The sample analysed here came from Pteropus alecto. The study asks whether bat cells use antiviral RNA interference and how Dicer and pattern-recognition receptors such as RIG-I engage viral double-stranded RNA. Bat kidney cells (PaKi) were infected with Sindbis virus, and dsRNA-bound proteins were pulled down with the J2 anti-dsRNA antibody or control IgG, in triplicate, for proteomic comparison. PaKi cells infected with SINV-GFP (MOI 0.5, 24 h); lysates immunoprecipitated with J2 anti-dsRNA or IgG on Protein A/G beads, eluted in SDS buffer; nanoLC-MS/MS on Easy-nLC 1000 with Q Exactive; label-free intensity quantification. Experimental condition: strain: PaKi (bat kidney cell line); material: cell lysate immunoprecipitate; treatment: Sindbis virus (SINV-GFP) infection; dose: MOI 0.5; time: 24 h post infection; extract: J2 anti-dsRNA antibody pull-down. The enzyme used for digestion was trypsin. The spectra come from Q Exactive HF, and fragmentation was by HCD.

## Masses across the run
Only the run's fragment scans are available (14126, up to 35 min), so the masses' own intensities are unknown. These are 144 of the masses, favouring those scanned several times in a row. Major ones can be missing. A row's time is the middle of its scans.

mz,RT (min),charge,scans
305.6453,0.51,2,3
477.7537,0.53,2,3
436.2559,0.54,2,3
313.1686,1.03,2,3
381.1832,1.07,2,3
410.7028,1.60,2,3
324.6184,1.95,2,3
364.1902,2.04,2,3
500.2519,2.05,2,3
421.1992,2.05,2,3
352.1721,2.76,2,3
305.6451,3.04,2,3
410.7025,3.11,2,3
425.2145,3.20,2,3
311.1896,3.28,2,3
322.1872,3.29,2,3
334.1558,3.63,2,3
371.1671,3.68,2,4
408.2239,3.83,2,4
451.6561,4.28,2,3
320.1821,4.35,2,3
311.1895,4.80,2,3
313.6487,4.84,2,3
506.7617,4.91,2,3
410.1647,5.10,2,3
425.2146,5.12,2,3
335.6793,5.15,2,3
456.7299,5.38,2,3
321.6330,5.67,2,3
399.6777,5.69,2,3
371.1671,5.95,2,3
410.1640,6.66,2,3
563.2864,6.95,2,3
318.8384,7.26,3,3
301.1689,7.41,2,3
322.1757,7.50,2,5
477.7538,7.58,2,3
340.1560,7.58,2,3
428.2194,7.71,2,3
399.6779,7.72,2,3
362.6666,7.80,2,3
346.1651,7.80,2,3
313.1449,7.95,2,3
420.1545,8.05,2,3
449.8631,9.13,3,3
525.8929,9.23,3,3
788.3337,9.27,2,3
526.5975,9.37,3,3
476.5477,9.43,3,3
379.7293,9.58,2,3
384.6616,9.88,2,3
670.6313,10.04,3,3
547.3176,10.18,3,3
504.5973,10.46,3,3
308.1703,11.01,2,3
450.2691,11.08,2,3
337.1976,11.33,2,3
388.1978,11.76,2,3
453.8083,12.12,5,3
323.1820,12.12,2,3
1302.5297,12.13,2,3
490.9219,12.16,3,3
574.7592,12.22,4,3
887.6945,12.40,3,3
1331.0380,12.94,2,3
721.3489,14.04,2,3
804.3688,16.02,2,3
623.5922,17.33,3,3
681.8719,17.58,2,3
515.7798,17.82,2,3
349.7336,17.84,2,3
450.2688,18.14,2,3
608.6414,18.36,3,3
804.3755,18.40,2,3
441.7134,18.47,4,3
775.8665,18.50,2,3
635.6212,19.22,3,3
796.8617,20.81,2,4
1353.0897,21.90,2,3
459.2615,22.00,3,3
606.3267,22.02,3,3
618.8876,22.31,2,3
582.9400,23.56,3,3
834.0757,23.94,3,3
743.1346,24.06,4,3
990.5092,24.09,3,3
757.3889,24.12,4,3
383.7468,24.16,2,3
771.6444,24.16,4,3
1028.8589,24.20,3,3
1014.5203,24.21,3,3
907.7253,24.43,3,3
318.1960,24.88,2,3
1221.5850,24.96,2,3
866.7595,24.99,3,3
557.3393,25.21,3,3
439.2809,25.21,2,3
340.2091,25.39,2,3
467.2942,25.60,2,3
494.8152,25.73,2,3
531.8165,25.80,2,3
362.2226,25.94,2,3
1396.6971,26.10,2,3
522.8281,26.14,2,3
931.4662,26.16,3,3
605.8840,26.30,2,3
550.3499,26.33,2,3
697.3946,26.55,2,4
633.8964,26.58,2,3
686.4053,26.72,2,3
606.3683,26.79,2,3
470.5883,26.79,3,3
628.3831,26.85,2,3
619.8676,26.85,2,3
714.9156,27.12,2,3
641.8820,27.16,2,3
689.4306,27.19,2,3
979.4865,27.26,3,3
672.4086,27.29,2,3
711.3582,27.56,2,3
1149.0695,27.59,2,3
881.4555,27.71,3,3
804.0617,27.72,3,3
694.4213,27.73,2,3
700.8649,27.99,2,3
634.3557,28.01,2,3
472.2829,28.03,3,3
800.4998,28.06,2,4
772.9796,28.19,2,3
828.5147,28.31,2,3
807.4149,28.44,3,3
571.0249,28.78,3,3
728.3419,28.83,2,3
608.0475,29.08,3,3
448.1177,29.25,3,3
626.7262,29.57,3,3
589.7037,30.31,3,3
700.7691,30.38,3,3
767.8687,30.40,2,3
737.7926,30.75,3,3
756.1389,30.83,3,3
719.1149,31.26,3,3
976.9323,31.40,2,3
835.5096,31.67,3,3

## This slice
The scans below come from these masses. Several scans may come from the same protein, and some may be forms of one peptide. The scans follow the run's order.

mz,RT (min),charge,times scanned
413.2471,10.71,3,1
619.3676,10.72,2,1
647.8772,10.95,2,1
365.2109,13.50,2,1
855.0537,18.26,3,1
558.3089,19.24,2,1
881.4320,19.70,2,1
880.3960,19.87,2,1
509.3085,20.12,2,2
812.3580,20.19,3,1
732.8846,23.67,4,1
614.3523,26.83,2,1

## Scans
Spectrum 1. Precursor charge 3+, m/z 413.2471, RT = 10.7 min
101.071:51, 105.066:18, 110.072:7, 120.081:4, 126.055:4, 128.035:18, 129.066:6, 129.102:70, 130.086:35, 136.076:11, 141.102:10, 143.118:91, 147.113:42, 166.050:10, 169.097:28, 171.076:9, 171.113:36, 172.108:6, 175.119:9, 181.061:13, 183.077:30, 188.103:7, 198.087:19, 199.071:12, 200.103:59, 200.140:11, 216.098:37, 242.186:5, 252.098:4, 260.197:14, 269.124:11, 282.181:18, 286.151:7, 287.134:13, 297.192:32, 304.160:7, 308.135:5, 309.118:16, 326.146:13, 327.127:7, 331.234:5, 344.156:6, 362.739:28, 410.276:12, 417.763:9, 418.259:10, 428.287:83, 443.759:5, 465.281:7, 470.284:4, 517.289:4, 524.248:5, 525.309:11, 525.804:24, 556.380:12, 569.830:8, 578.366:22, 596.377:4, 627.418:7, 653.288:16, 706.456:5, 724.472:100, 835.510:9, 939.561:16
Interpreted peaks:
y1	147.113
y2	260.197
y3	331.234
y4	428.287
y5	556.380
y6	627.418
y7	724.472
y7 2+	362.739
y9	939.561
y9 2+	470.284
y11 2+	569.830
b2	171.113
y1-H2O	129.102
y1-NH3	130.086
y2-H2O	242.186
y4-H2O	410.276
y8-NH3	835.510
y8-NH3 2+	418.259
y10-H2O 2+	525.309
y10-NH3 2+	525.804
a2	143.118
int. PA-CO	141.102
int. PA	169.097
int. AQ-CO	172.108
int. QS-CO	188.103
int. QS-H2O	198.087
int. AQ	200.103
int. AK	200.140
int. QS	216.098
int. AQS-H2O	269.124
int. PAL	282.181
int. AQS	287.134
int. PAK	297.192
int. QSQ-H2O	326.146
int. QSQ	344.156
int. PAKPA	465.281
int. PAKPAL	578.366
immonium Q	101.071
Top candidate: VAQSQPAKPALK
Match confidence: 99%
Source protein: Double-stranded RNA-binding protein Staufen homolog 1 (PAL_GLEAN10024452, L5K0J5)

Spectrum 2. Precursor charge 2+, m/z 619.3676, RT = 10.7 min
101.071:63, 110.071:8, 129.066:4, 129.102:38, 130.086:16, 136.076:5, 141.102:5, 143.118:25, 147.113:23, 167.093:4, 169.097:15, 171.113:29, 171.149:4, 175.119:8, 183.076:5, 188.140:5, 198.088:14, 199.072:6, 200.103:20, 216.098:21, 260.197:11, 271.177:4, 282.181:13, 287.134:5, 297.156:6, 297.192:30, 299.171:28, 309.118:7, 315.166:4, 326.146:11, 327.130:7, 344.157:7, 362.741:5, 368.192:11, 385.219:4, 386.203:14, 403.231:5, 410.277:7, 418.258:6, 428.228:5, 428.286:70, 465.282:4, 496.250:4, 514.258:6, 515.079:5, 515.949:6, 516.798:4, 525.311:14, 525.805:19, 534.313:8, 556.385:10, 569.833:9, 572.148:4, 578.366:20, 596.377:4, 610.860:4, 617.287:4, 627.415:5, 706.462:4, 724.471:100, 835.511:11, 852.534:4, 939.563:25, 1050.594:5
The same neutral mass as scan 1, in a different charge state and at about the same time. Recurring here: that scan's y2, y4, y5, y6, y7, y7 2+, y9 and y11 2+.
Interpreted peaks:
y1	147.113
y2	260.197
y4	428.286
y5	556.385
y6	627.415
y7	724.471
y7 2+	362.741
y8	852.534
y9	939.563
y10 2+	534.313
y11 2+	569.833
b2	171.113
b3	299.171
b4	386.203
b5	514.258
y1-H2O	129.102
y1-NH3	130.086
y4-H2O	410.277
y8-NH3	835.511
y8-NH3 2+	418.258
y10-NH3	1050.594
y10-H2O 2+	525.311
y10-NH3 2+	525.805
b4-H2O	368.192
b5-H2O	496.250
a2	143.118
a3	271.177
p-NH3 2+	610.860
int. PA-CO	141.102
int. PA	169.097
int. QS-H2O	198.088
int. AQ	200.103
int. QS	216.098
int. PAL	282.181
int. AQS	287.134
int. QPA	297.156
int. PAK	297.192
int. QSQ-H2O	326.146
int. QSQ	344.157
int. PAKPA	465.282
int. PAKPAL	578.366
immonium Q	101.071
Top candidate: VAQSQPAKPALK
Match confidence: 99%
Source protein: Double-stranded RNA-binding protein Staufen homolog 1 (PAL_GLEAN10024452, L5K0J5)

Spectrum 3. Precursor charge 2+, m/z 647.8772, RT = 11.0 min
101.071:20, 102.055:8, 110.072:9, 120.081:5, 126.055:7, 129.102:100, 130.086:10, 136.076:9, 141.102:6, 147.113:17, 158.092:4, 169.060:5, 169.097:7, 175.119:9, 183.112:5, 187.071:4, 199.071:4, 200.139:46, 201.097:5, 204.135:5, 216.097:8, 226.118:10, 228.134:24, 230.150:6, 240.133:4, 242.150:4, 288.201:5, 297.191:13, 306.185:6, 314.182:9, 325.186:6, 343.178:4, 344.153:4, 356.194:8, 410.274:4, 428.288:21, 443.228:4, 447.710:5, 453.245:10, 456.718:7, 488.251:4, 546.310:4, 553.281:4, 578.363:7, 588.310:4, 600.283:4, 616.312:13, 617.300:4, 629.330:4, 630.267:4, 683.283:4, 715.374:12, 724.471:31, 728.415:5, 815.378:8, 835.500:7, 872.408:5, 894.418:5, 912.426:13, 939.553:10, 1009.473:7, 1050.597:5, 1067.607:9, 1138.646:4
Relative to scan 2, the neutral mass is about 57.02 Da heavier. Recurring here: scan 2's y1, y4, y7 and y9. Moved by the same mass: scan 2's b2 to 228.134, b3 to 356.194, b4 to 443.228.
Interpreted peaks:
y1	147.113
y4	428.288
y7	724.471
y9	939.553
y10	1067.607
y11	1138.646
b2	228.134
b3	356.194
b4	443.228
y1-NH3	130.086
y4-H2O	410.274
y8-NH3	835.500
y10-NH3	1050.597
b5-H2O	553.281
a1	129.102
a2	200.139
int. PA-CO	141.102
int. PA	169.097
int. QS	216.097
int. QP	226.118
int. PAK	297.191
int. PAKPAL	578.363
immonium Q	101.071
Top candidate: (cam)-VAQSQPAKPALK
Match confidence: 85%
Next best: anything else (prob. 15%)
Source protein: Double-stranded RNA-binding protein Staufen homolog 1 (PAL_GLEAN10024452, L5K0J5)

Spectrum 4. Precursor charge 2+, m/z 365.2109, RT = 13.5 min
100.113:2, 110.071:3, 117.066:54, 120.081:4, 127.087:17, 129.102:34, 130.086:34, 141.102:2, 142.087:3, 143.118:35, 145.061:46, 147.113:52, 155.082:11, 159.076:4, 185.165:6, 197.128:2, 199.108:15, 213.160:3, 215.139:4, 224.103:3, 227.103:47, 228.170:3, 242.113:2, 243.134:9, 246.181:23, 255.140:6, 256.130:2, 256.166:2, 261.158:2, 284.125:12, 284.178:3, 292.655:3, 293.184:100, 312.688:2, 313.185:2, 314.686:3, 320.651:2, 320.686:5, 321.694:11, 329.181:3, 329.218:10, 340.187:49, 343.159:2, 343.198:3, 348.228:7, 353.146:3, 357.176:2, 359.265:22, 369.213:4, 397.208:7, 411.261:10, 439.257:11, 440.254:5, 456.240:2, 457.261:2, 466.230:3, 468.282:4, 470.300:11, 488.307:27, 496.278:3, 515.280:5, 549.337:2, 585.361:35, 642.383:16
Interpreted peaks:
y1	147.113
y2	246.181
y3	359.265
y4	488.307
y5	585.361
y5 2+	293.184
y6	642.383
y6 2+	321.694
b2	145.061
b3	242.113
y1-H2O	129.102
y1-NH3	130.086
y2-H2O	228.170
y4-H2O	470.300
y5-H2O 2+	284.178
y6-H2O 2+	312.688
y6-NH3 2+	313.185
b3-H2O	224.103
b4-H2O	353.146
b5-H2O	466.230
a2	117.066
int. GP-CO	127.087
int. GP	155.082
int. LV-CO	185.165
int. PE-CO	199.108
int. LV	213.160
int. EL-CO	215.139
int. PE	227.103
int. EL	243.134
int. GPE	284.125
int. PEL	340.187
int. GPEL	397.208
int. PELV	439.257
Top candidate: SGPELVK
Match confidence: 99%

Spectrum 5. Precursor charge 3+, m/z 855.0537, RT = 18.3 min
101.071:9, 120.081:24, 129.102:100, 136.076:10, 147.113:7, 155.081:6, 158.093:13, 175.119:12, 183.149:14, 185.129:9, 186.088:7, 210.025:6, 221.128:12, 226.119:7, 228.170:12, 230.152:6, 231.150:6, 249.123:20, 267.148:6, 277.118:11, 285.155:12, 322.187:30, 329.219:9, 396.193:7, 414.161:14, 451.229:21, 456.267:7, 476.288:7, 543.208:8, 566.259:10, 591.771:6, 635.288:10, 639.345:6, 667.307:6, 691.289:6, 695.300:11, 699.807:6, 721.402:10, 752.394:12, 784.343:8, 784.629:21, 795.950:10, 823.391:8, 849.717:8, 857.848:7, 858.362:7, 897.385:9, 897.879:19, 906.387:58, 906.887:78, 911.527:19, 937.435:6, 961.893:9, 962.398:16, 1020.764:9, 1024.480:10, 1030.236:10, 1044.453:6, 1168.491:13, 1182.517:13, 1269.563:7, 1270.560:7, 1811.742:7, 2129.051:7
Interpreted peaks:
y1	175.119
y2	322.187
y3	451.229
y3 2+	226.119
y4	566.259
y5	695.300
y6	823.391
y7	937.435
y8	1024.480
y10	1182.517
y10 2+	591.771
y11	1269.563
y11 2+	635.288
y12 2+	699.807
y16 2+	857.848
y17	1811.742
y17 2+	906.387
y19 2+	1044.453
y21 2+	1168.491
b2	228.170
b3	329.219
b4	476.288
b6	752.394
y1-NH3	158.093
y12-NH3 2+	691.289
y17-H2O 2+	897.385
y17-NH3 2+	897.879
y18-H2O 2+	961.893
y18-NH3 2+	962.398
int. PG	155.081
int. TF-CO	221.128
int. TF	249.123
int. FE	277.118
int. TFF	396.193
int. PGSGD	414.161
int. PGSGDE	543.208
immonium F	120.081
y17 2+ isotope	906.887
y11 isotope	1270.560
Top candidate: KVTFFEPGSGDESGTSNKEDEFR
Match confidence: 99%
Source protein: Double-stranded RNA-binding protein Staufen homolog 1 (PAL_GLEAN10024452, L5K0J5)

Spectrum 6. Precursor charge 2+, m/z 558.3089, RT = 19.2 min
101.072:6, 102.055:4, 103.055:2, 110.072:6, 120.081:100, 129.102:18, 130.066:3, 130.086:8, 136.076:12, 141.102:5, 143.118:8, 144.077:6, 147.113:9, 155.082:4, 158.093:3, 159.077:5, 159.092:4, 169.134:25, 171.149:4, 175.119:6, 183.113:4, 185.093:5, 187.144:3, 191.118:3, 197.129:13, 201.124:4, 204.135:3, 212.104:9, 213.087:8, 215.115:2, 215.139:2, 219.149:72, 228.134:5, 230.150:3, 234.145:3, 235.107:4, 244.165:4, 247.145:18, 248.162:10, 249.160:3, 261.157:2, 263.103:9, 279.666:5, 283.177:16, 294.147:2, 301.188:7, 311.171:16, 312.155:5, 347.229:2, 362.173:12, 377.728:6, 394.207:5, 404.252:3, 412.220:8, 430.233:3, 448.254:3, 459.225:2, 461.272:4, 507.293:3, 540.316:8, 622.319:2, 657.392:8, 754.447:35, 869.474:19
Interpreted peaks:
y1	147.113
y2	248.162
y3	347.229
y4	404.252
y5	461.272
y6 2+	279.666
y7	657.392
y8	754.447
y8 2+	377.728
y9	869.474
b2	247.145
b3	362.173
b4	459.225
y1-H2O	129.102
y1-NH3	130.086
y2-H2O	230.150
y6-H2O	540.316
a2	219.149
int. PG	155.082
int. PV-CO	169.134
int. VT-H2O	183.113
int. DP-CO	185.093
int. PV	197.129
int. VT	201.124
int. PGG	212.104
int. DP	213.087
int. FD-CO	235.107
int. FD	263.103
int. VPGG	311.171
int. DPV	312.155
int. PGGVT	412.220
int. PVPGGV	507.293
immonium F	120.081
Top candidate: VFDPVPGGVTK
Match confidence: 99%
Source protein: RNA helicase (PAL_GLEAN10017683, L5KYW2)

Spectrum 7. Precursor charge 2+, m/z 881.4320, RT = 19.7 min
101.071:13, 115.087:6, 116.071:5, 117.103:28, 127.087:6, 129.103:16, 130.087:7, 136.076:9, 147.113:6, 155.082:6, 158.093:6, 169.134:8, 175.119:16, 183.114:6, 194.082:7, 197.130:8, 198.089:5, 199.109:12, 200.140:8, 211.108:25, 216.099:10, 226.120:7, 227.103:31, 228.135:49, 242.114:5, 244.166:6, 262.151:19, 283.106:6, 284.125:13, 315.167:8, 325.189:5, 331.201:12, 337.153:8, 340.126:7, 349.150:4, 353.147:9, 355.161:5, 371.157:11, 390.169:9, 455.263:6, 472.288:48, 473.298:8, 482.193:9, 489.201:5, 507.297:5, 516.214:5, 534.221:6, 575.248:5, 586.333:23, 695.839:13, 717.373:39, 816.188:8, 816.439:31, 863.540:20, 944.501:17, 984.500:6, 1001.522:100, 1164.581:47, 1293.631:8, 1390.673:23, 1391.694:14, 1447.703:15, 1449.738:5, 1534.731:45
Interpreted peaks:
y1	175.119
y2	262.151
y4	472.288
y5	586.333
y6	717.373
y7	816.439
y8	944.501
y9	1001.522
y10	1164.581
y11	1293.631
y12	1390.673
y12 2+	695.839
y13	1447.703
y14	1534.731
b2	228.135
b3	315.167
y1-NH3	158.093
y4-NH3	455.263
y9-NH3	984.500
b2-NH3	211.108
b4-NH3	355.161
a2	200.140
int. GP-CO	127.087
int. GP	155.082
int. QS-H2O	198.089
int. PE-CO	199.109
int. QS	216.099
int. PE	227.103
int. SGP	242.114
int. GPE	284.125
int. NPI	325.189
int. YGQ	349.150
int. SGPE	371.157
int. PEY	390.169
int. PEYGQ	575.248
immonium Q	101.071
immonium Y	136.076
Top candidate: VQSGPEYGQVMNPISR
Match confidence: 99%
Source protein: Double-stranded RNA-binding protein Staufen homolog 1 (PAL_GLEAN10024452, L5K0J5)

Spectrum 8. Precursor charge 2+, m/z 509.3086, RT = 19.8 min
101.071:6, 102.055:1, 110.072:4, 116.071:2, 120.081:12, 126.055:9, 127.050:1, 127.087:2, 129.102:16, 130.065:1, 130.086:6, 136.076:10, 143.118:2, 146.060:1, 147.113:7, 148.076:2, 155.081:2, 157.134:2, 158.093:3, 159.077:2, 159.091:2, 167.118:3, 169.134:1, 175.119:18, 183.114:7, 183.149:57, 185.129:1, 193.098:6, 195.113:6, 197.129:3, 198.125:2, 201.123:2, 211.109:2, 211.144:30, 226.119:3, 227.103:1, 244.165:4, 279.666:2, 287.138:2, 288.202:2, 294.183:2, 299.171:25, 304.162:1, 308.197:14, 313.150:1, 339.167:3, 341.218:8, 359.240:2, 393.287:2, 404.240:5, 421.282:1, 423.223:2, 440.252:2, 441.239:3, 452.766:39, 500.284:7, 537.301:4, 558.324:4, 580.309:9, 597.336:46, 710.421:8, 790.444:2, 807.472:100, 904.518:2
Interpreted peaks:
y1	175.119
y2	304.162
y4	500.284
y5	597.336
y5 2+	299.171
y6	710.421
y7	807.472
y7 2+	404.240
y8	904.518
y8 2+	452.766
b2	211.144
b3	308.197
b4	421.282
y1-NH3	158.093
y2-NH3	287.138
y5-NH3	580.309
y7-NH3	790.444
a2	183.149
a4	393.287
int. PP-CO	167.118
int. PV-CO	169.134
int. PP	195.113
int. PV	197.129
int. PPV	294.183
int. PPVE	423.223
immonium E	102.055
Top candidate: LPPLPPVER
Match confidence: 99%
Source protein: Double-stranded RNA-binding protein Staufen homolog 1 (PAL_GLEAN10024452, L5K0J5)

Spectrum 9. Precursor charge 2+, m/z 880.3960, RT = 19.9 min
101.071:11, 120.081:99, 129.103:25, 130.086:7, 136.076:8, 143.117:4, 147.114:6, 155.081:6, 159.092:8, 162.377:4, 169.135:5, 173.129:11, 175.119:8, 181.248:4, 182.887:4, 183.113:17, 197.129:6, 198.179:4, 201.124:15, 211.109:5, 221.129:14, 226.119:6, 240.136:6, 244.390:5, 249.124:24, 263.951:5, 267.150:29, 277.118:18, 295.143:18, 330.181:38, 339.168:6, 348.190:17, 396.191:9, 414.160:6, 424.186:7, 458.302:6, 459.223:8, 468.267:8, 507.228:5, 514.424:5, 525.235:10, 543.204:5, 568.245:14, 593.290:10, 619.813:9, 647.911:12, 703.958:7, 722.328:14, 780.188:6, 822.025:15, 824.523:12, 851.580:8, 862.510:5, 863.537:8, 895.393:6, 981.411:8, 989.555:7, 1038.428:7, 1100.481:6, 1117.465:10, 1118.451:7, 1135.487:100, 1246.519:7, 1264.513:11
Interpreted peaks:
y1	147.114
y6	593.290
y7	722.328
y10	981.411
y11	1038.428
y12	1135.487
y12 2+	568.245
y13	1264.513
b2	201.124
b3	348.190
y1-H2O	129.103
y1-NH3	130.086
y12-H2O	1117.465
y12-NH3	1118.451
y13-H2O	1246.519
b2-H2O	183.113
b3-H2O	330.181
a2	173.129
int. PG	155.081
int. TF-CO	221.129
int. TF	249.124
int. FF-CO	267.150
int. FE	277.118
int. FF	295.143
int. TFF	396.191
int. PGSGD	414.160
int. FFE	424.186
int. TFFE	525.235
int. PGSGDE	543.204
immonium F	120.081
Top candidate: VTFFEPGSGDESGTSNK via the M+1 peak
Match confidence: 98%
Source protein: Double-stranded RNA-binding protein Staufen homolog 1 (PAL_GLEAN10024452, L5K0J5)

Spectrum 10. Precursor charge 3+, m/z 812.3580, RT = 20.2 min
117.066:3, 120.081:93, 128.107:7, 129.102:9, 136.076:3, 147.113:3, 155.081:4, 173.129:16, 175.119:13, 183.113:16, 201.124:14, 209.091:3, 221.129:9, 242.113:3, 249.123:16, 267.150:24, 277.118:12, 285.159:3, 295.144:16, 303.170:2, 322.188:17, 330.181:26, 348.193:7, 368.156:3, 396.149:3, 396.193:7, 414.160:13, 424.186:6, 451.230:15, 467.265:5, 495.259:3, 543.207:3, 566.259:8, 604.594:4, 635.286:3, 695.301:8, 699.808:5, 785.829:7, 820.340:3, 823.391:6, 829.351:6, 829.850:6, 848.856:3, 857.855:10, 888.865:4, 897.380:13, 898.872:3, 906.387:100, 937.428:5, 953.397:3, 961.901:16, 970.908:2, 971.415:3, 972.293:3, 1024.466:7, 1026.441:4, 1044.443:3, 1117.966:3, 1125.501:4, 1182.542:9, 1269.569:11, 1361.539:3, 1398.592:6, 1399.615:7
Relative to scan 5, this peptide measures about 128.09 Da lighter. Recurring here: that scan's y8, y10, y11, y11 2+, y12 2+, y16 2+, y17 2+ and y19 2+. Moved by the same mass: that scan's b4 to 348.193 (b3 here).
Interpreted peaks:
y1	175.119
y2	322.188
y3	451.230
y4	566.259
y5	695.301
y6	823.391
y7	937.428
y8	1024.466
y9	1125.501
y10	1182.542
y11	1269.569
y11 2+	635.286
y12	1398.592
y12 2+	699.808
y14 2+	785.829
y15 2+	829.351
y16 2+	857.855
y17 2+	906.387
y18 2+	970.908
y19 2+	1044.443
y20 2+	1117.966
b2	201.124
b3	348.193
b4	495.259
y15-H2O 2+	820.340
y16-H2O 2+	848.856
y17-H2O 2+	897.380
y18-H2O 2+	961.901
b2-H2O	183.113
b3-H2O	330.181
a2	173.129
a4	467.265
int. PG	155.081
int. TF-CO	221.129
int. PGS	242.113
int. TF	249.123
int. FF-CO	267.150
int. FE	277.118
int. FF	295.144
int. TFF	396.193
int. PGSGD	414.160
int. FFE	424.186
int. PGSGDE	543.207
immonium F	120.081
y15 2+ isotope	829.850
y18 2+ isotope	971.415
Top candidate: VTFFEPGSGDESGTSNKEDEFR
Match confidence: 99%
Source protein: Double-stranded RNA-binding protein Staufen homolog 1 (PAL_GLEAN10024452, L5K0J5)

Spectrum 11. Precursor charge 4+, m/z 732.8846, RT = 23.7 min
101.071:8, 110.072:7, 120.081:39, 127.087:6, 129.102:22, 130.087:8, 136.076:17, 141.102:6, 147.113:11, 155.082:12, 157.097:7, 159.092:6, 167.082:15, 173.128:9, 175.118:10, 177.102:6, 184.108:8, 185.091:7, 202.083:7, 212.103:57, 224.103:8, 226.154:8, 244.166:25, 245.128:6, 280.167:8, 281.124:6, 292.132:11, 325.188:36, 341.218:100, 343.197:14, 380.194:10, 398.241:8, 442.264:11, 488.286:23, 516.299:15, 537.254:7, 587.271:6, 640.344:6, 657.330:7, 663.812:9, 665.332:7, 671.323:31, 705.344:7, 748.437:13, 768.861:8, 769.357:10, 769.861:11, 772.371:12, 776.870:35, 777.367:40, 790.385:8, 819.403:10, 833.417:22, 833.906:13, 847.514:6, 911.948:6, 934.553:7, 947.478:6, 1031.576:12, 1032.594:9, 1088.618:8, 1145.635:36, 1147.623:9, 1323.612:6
Interpreted peaks: no ion series assigned
Top candidate: not identified

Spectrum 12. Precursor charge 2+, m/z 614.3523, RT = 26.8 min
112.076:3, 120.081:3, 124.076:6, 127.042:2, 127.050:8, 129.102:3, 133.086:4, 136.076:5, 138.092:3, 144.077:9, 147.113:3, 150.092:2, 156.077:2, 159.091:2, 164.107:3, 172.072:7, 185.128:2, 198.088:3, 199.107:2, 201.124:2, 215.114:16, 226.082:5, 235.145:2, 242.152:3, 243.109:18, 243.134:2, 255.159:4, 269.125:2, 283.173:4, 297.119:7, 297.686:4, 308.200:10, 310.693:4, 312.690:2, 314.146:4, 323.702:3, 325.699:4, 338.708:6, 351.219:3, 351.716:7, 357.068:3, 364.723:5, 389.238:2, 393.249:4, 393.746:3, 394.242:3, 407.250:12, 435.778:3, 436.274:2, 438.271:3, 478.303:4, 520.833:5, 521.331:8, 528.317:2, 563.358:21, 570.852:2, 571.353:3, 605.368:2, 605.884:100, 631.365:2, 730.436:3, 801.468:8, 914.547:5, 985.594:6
Interpreted peaks:
y1	147.113
y3	389.238
y5	631.365
y6	730.436
y7	801.468
y8	914.547
y9	985.594
b1	172.072
b2	243.109
b3	314.146
y1-H2O	129.102
b2-NH3	226.082
b3-NH3	297.119
a1	144.077
a2	215.114
Top candidate: (cam)-NAAIAVLEELK
Match confidence: 85%
Next best: anything else (prob. 15%)
Source protein: Double-stranded RNA-binding protein Staufen homolog 1 (PAL_GLEAN10024452, L5K0J5)

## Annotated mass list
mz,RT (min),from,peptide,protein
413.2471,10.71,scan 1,VAQSQPAKPALK,Double-stranded RNA-binding protein Staufen homolog 1 (L5K0J5)
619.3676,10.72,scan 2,VAQSQPAKPALK,Double-stranded RNA-binding protein Staufen homolog 1 (L5K0J5)
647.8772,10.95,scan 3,(cam)-VAQSQPAKPALK,Double-stranded RNA-binding protein Staufen homolog 1 (L5K0J5)
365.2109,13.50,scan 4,SGPELVK,-
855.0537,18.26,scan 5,KVTFFEPGSGDESGTSNKEDEFR,Double-stranded RNA-binding protein Staufen homolog 1 (L5K0J5)
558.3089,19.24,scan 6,VFDPVPGGVTK,RNA helicase (L5KYW2)
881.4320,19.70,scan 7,VQSGPEYGQVMNPISR,Double-stranded RNA-binding protein Staufen homolog 1 (L5K0J5)
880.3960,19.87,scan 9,VTFFEPGSGDESGTSNK via the M+1 peak,Double-stranded RNA-binding protein Staufen homolog 1 (L5K0J5)
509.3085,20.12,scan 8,LPPLPPVER,Double-stranded RNA-binding protein Staufen homolog 1 (L5K0J5)
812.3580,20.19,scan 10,VTFFEPGSGDESGTSNKEDEFR,Double-stranded RNA-binding protein Staufen homolog 1 (L5K0J5)
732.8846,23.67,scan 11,unlabelled,-
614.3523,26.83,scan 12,(cam)-NAAIAVLEELK,Double-stranded RNA-binding protein Staufen homolog 1 (L5K0J5)

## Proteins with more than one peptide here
- Scans 1, 2, 3, 5, 7, 8, 9, 10 and 12: 7 peptides of Double-stranded RNA-binding protein Staufen homolog 1 (PAL_GLEAN10024452, L5K0J5). These scans cover residues 334-344, 346-354, 369-384, 450-461 and 476-498 of its 750 residues.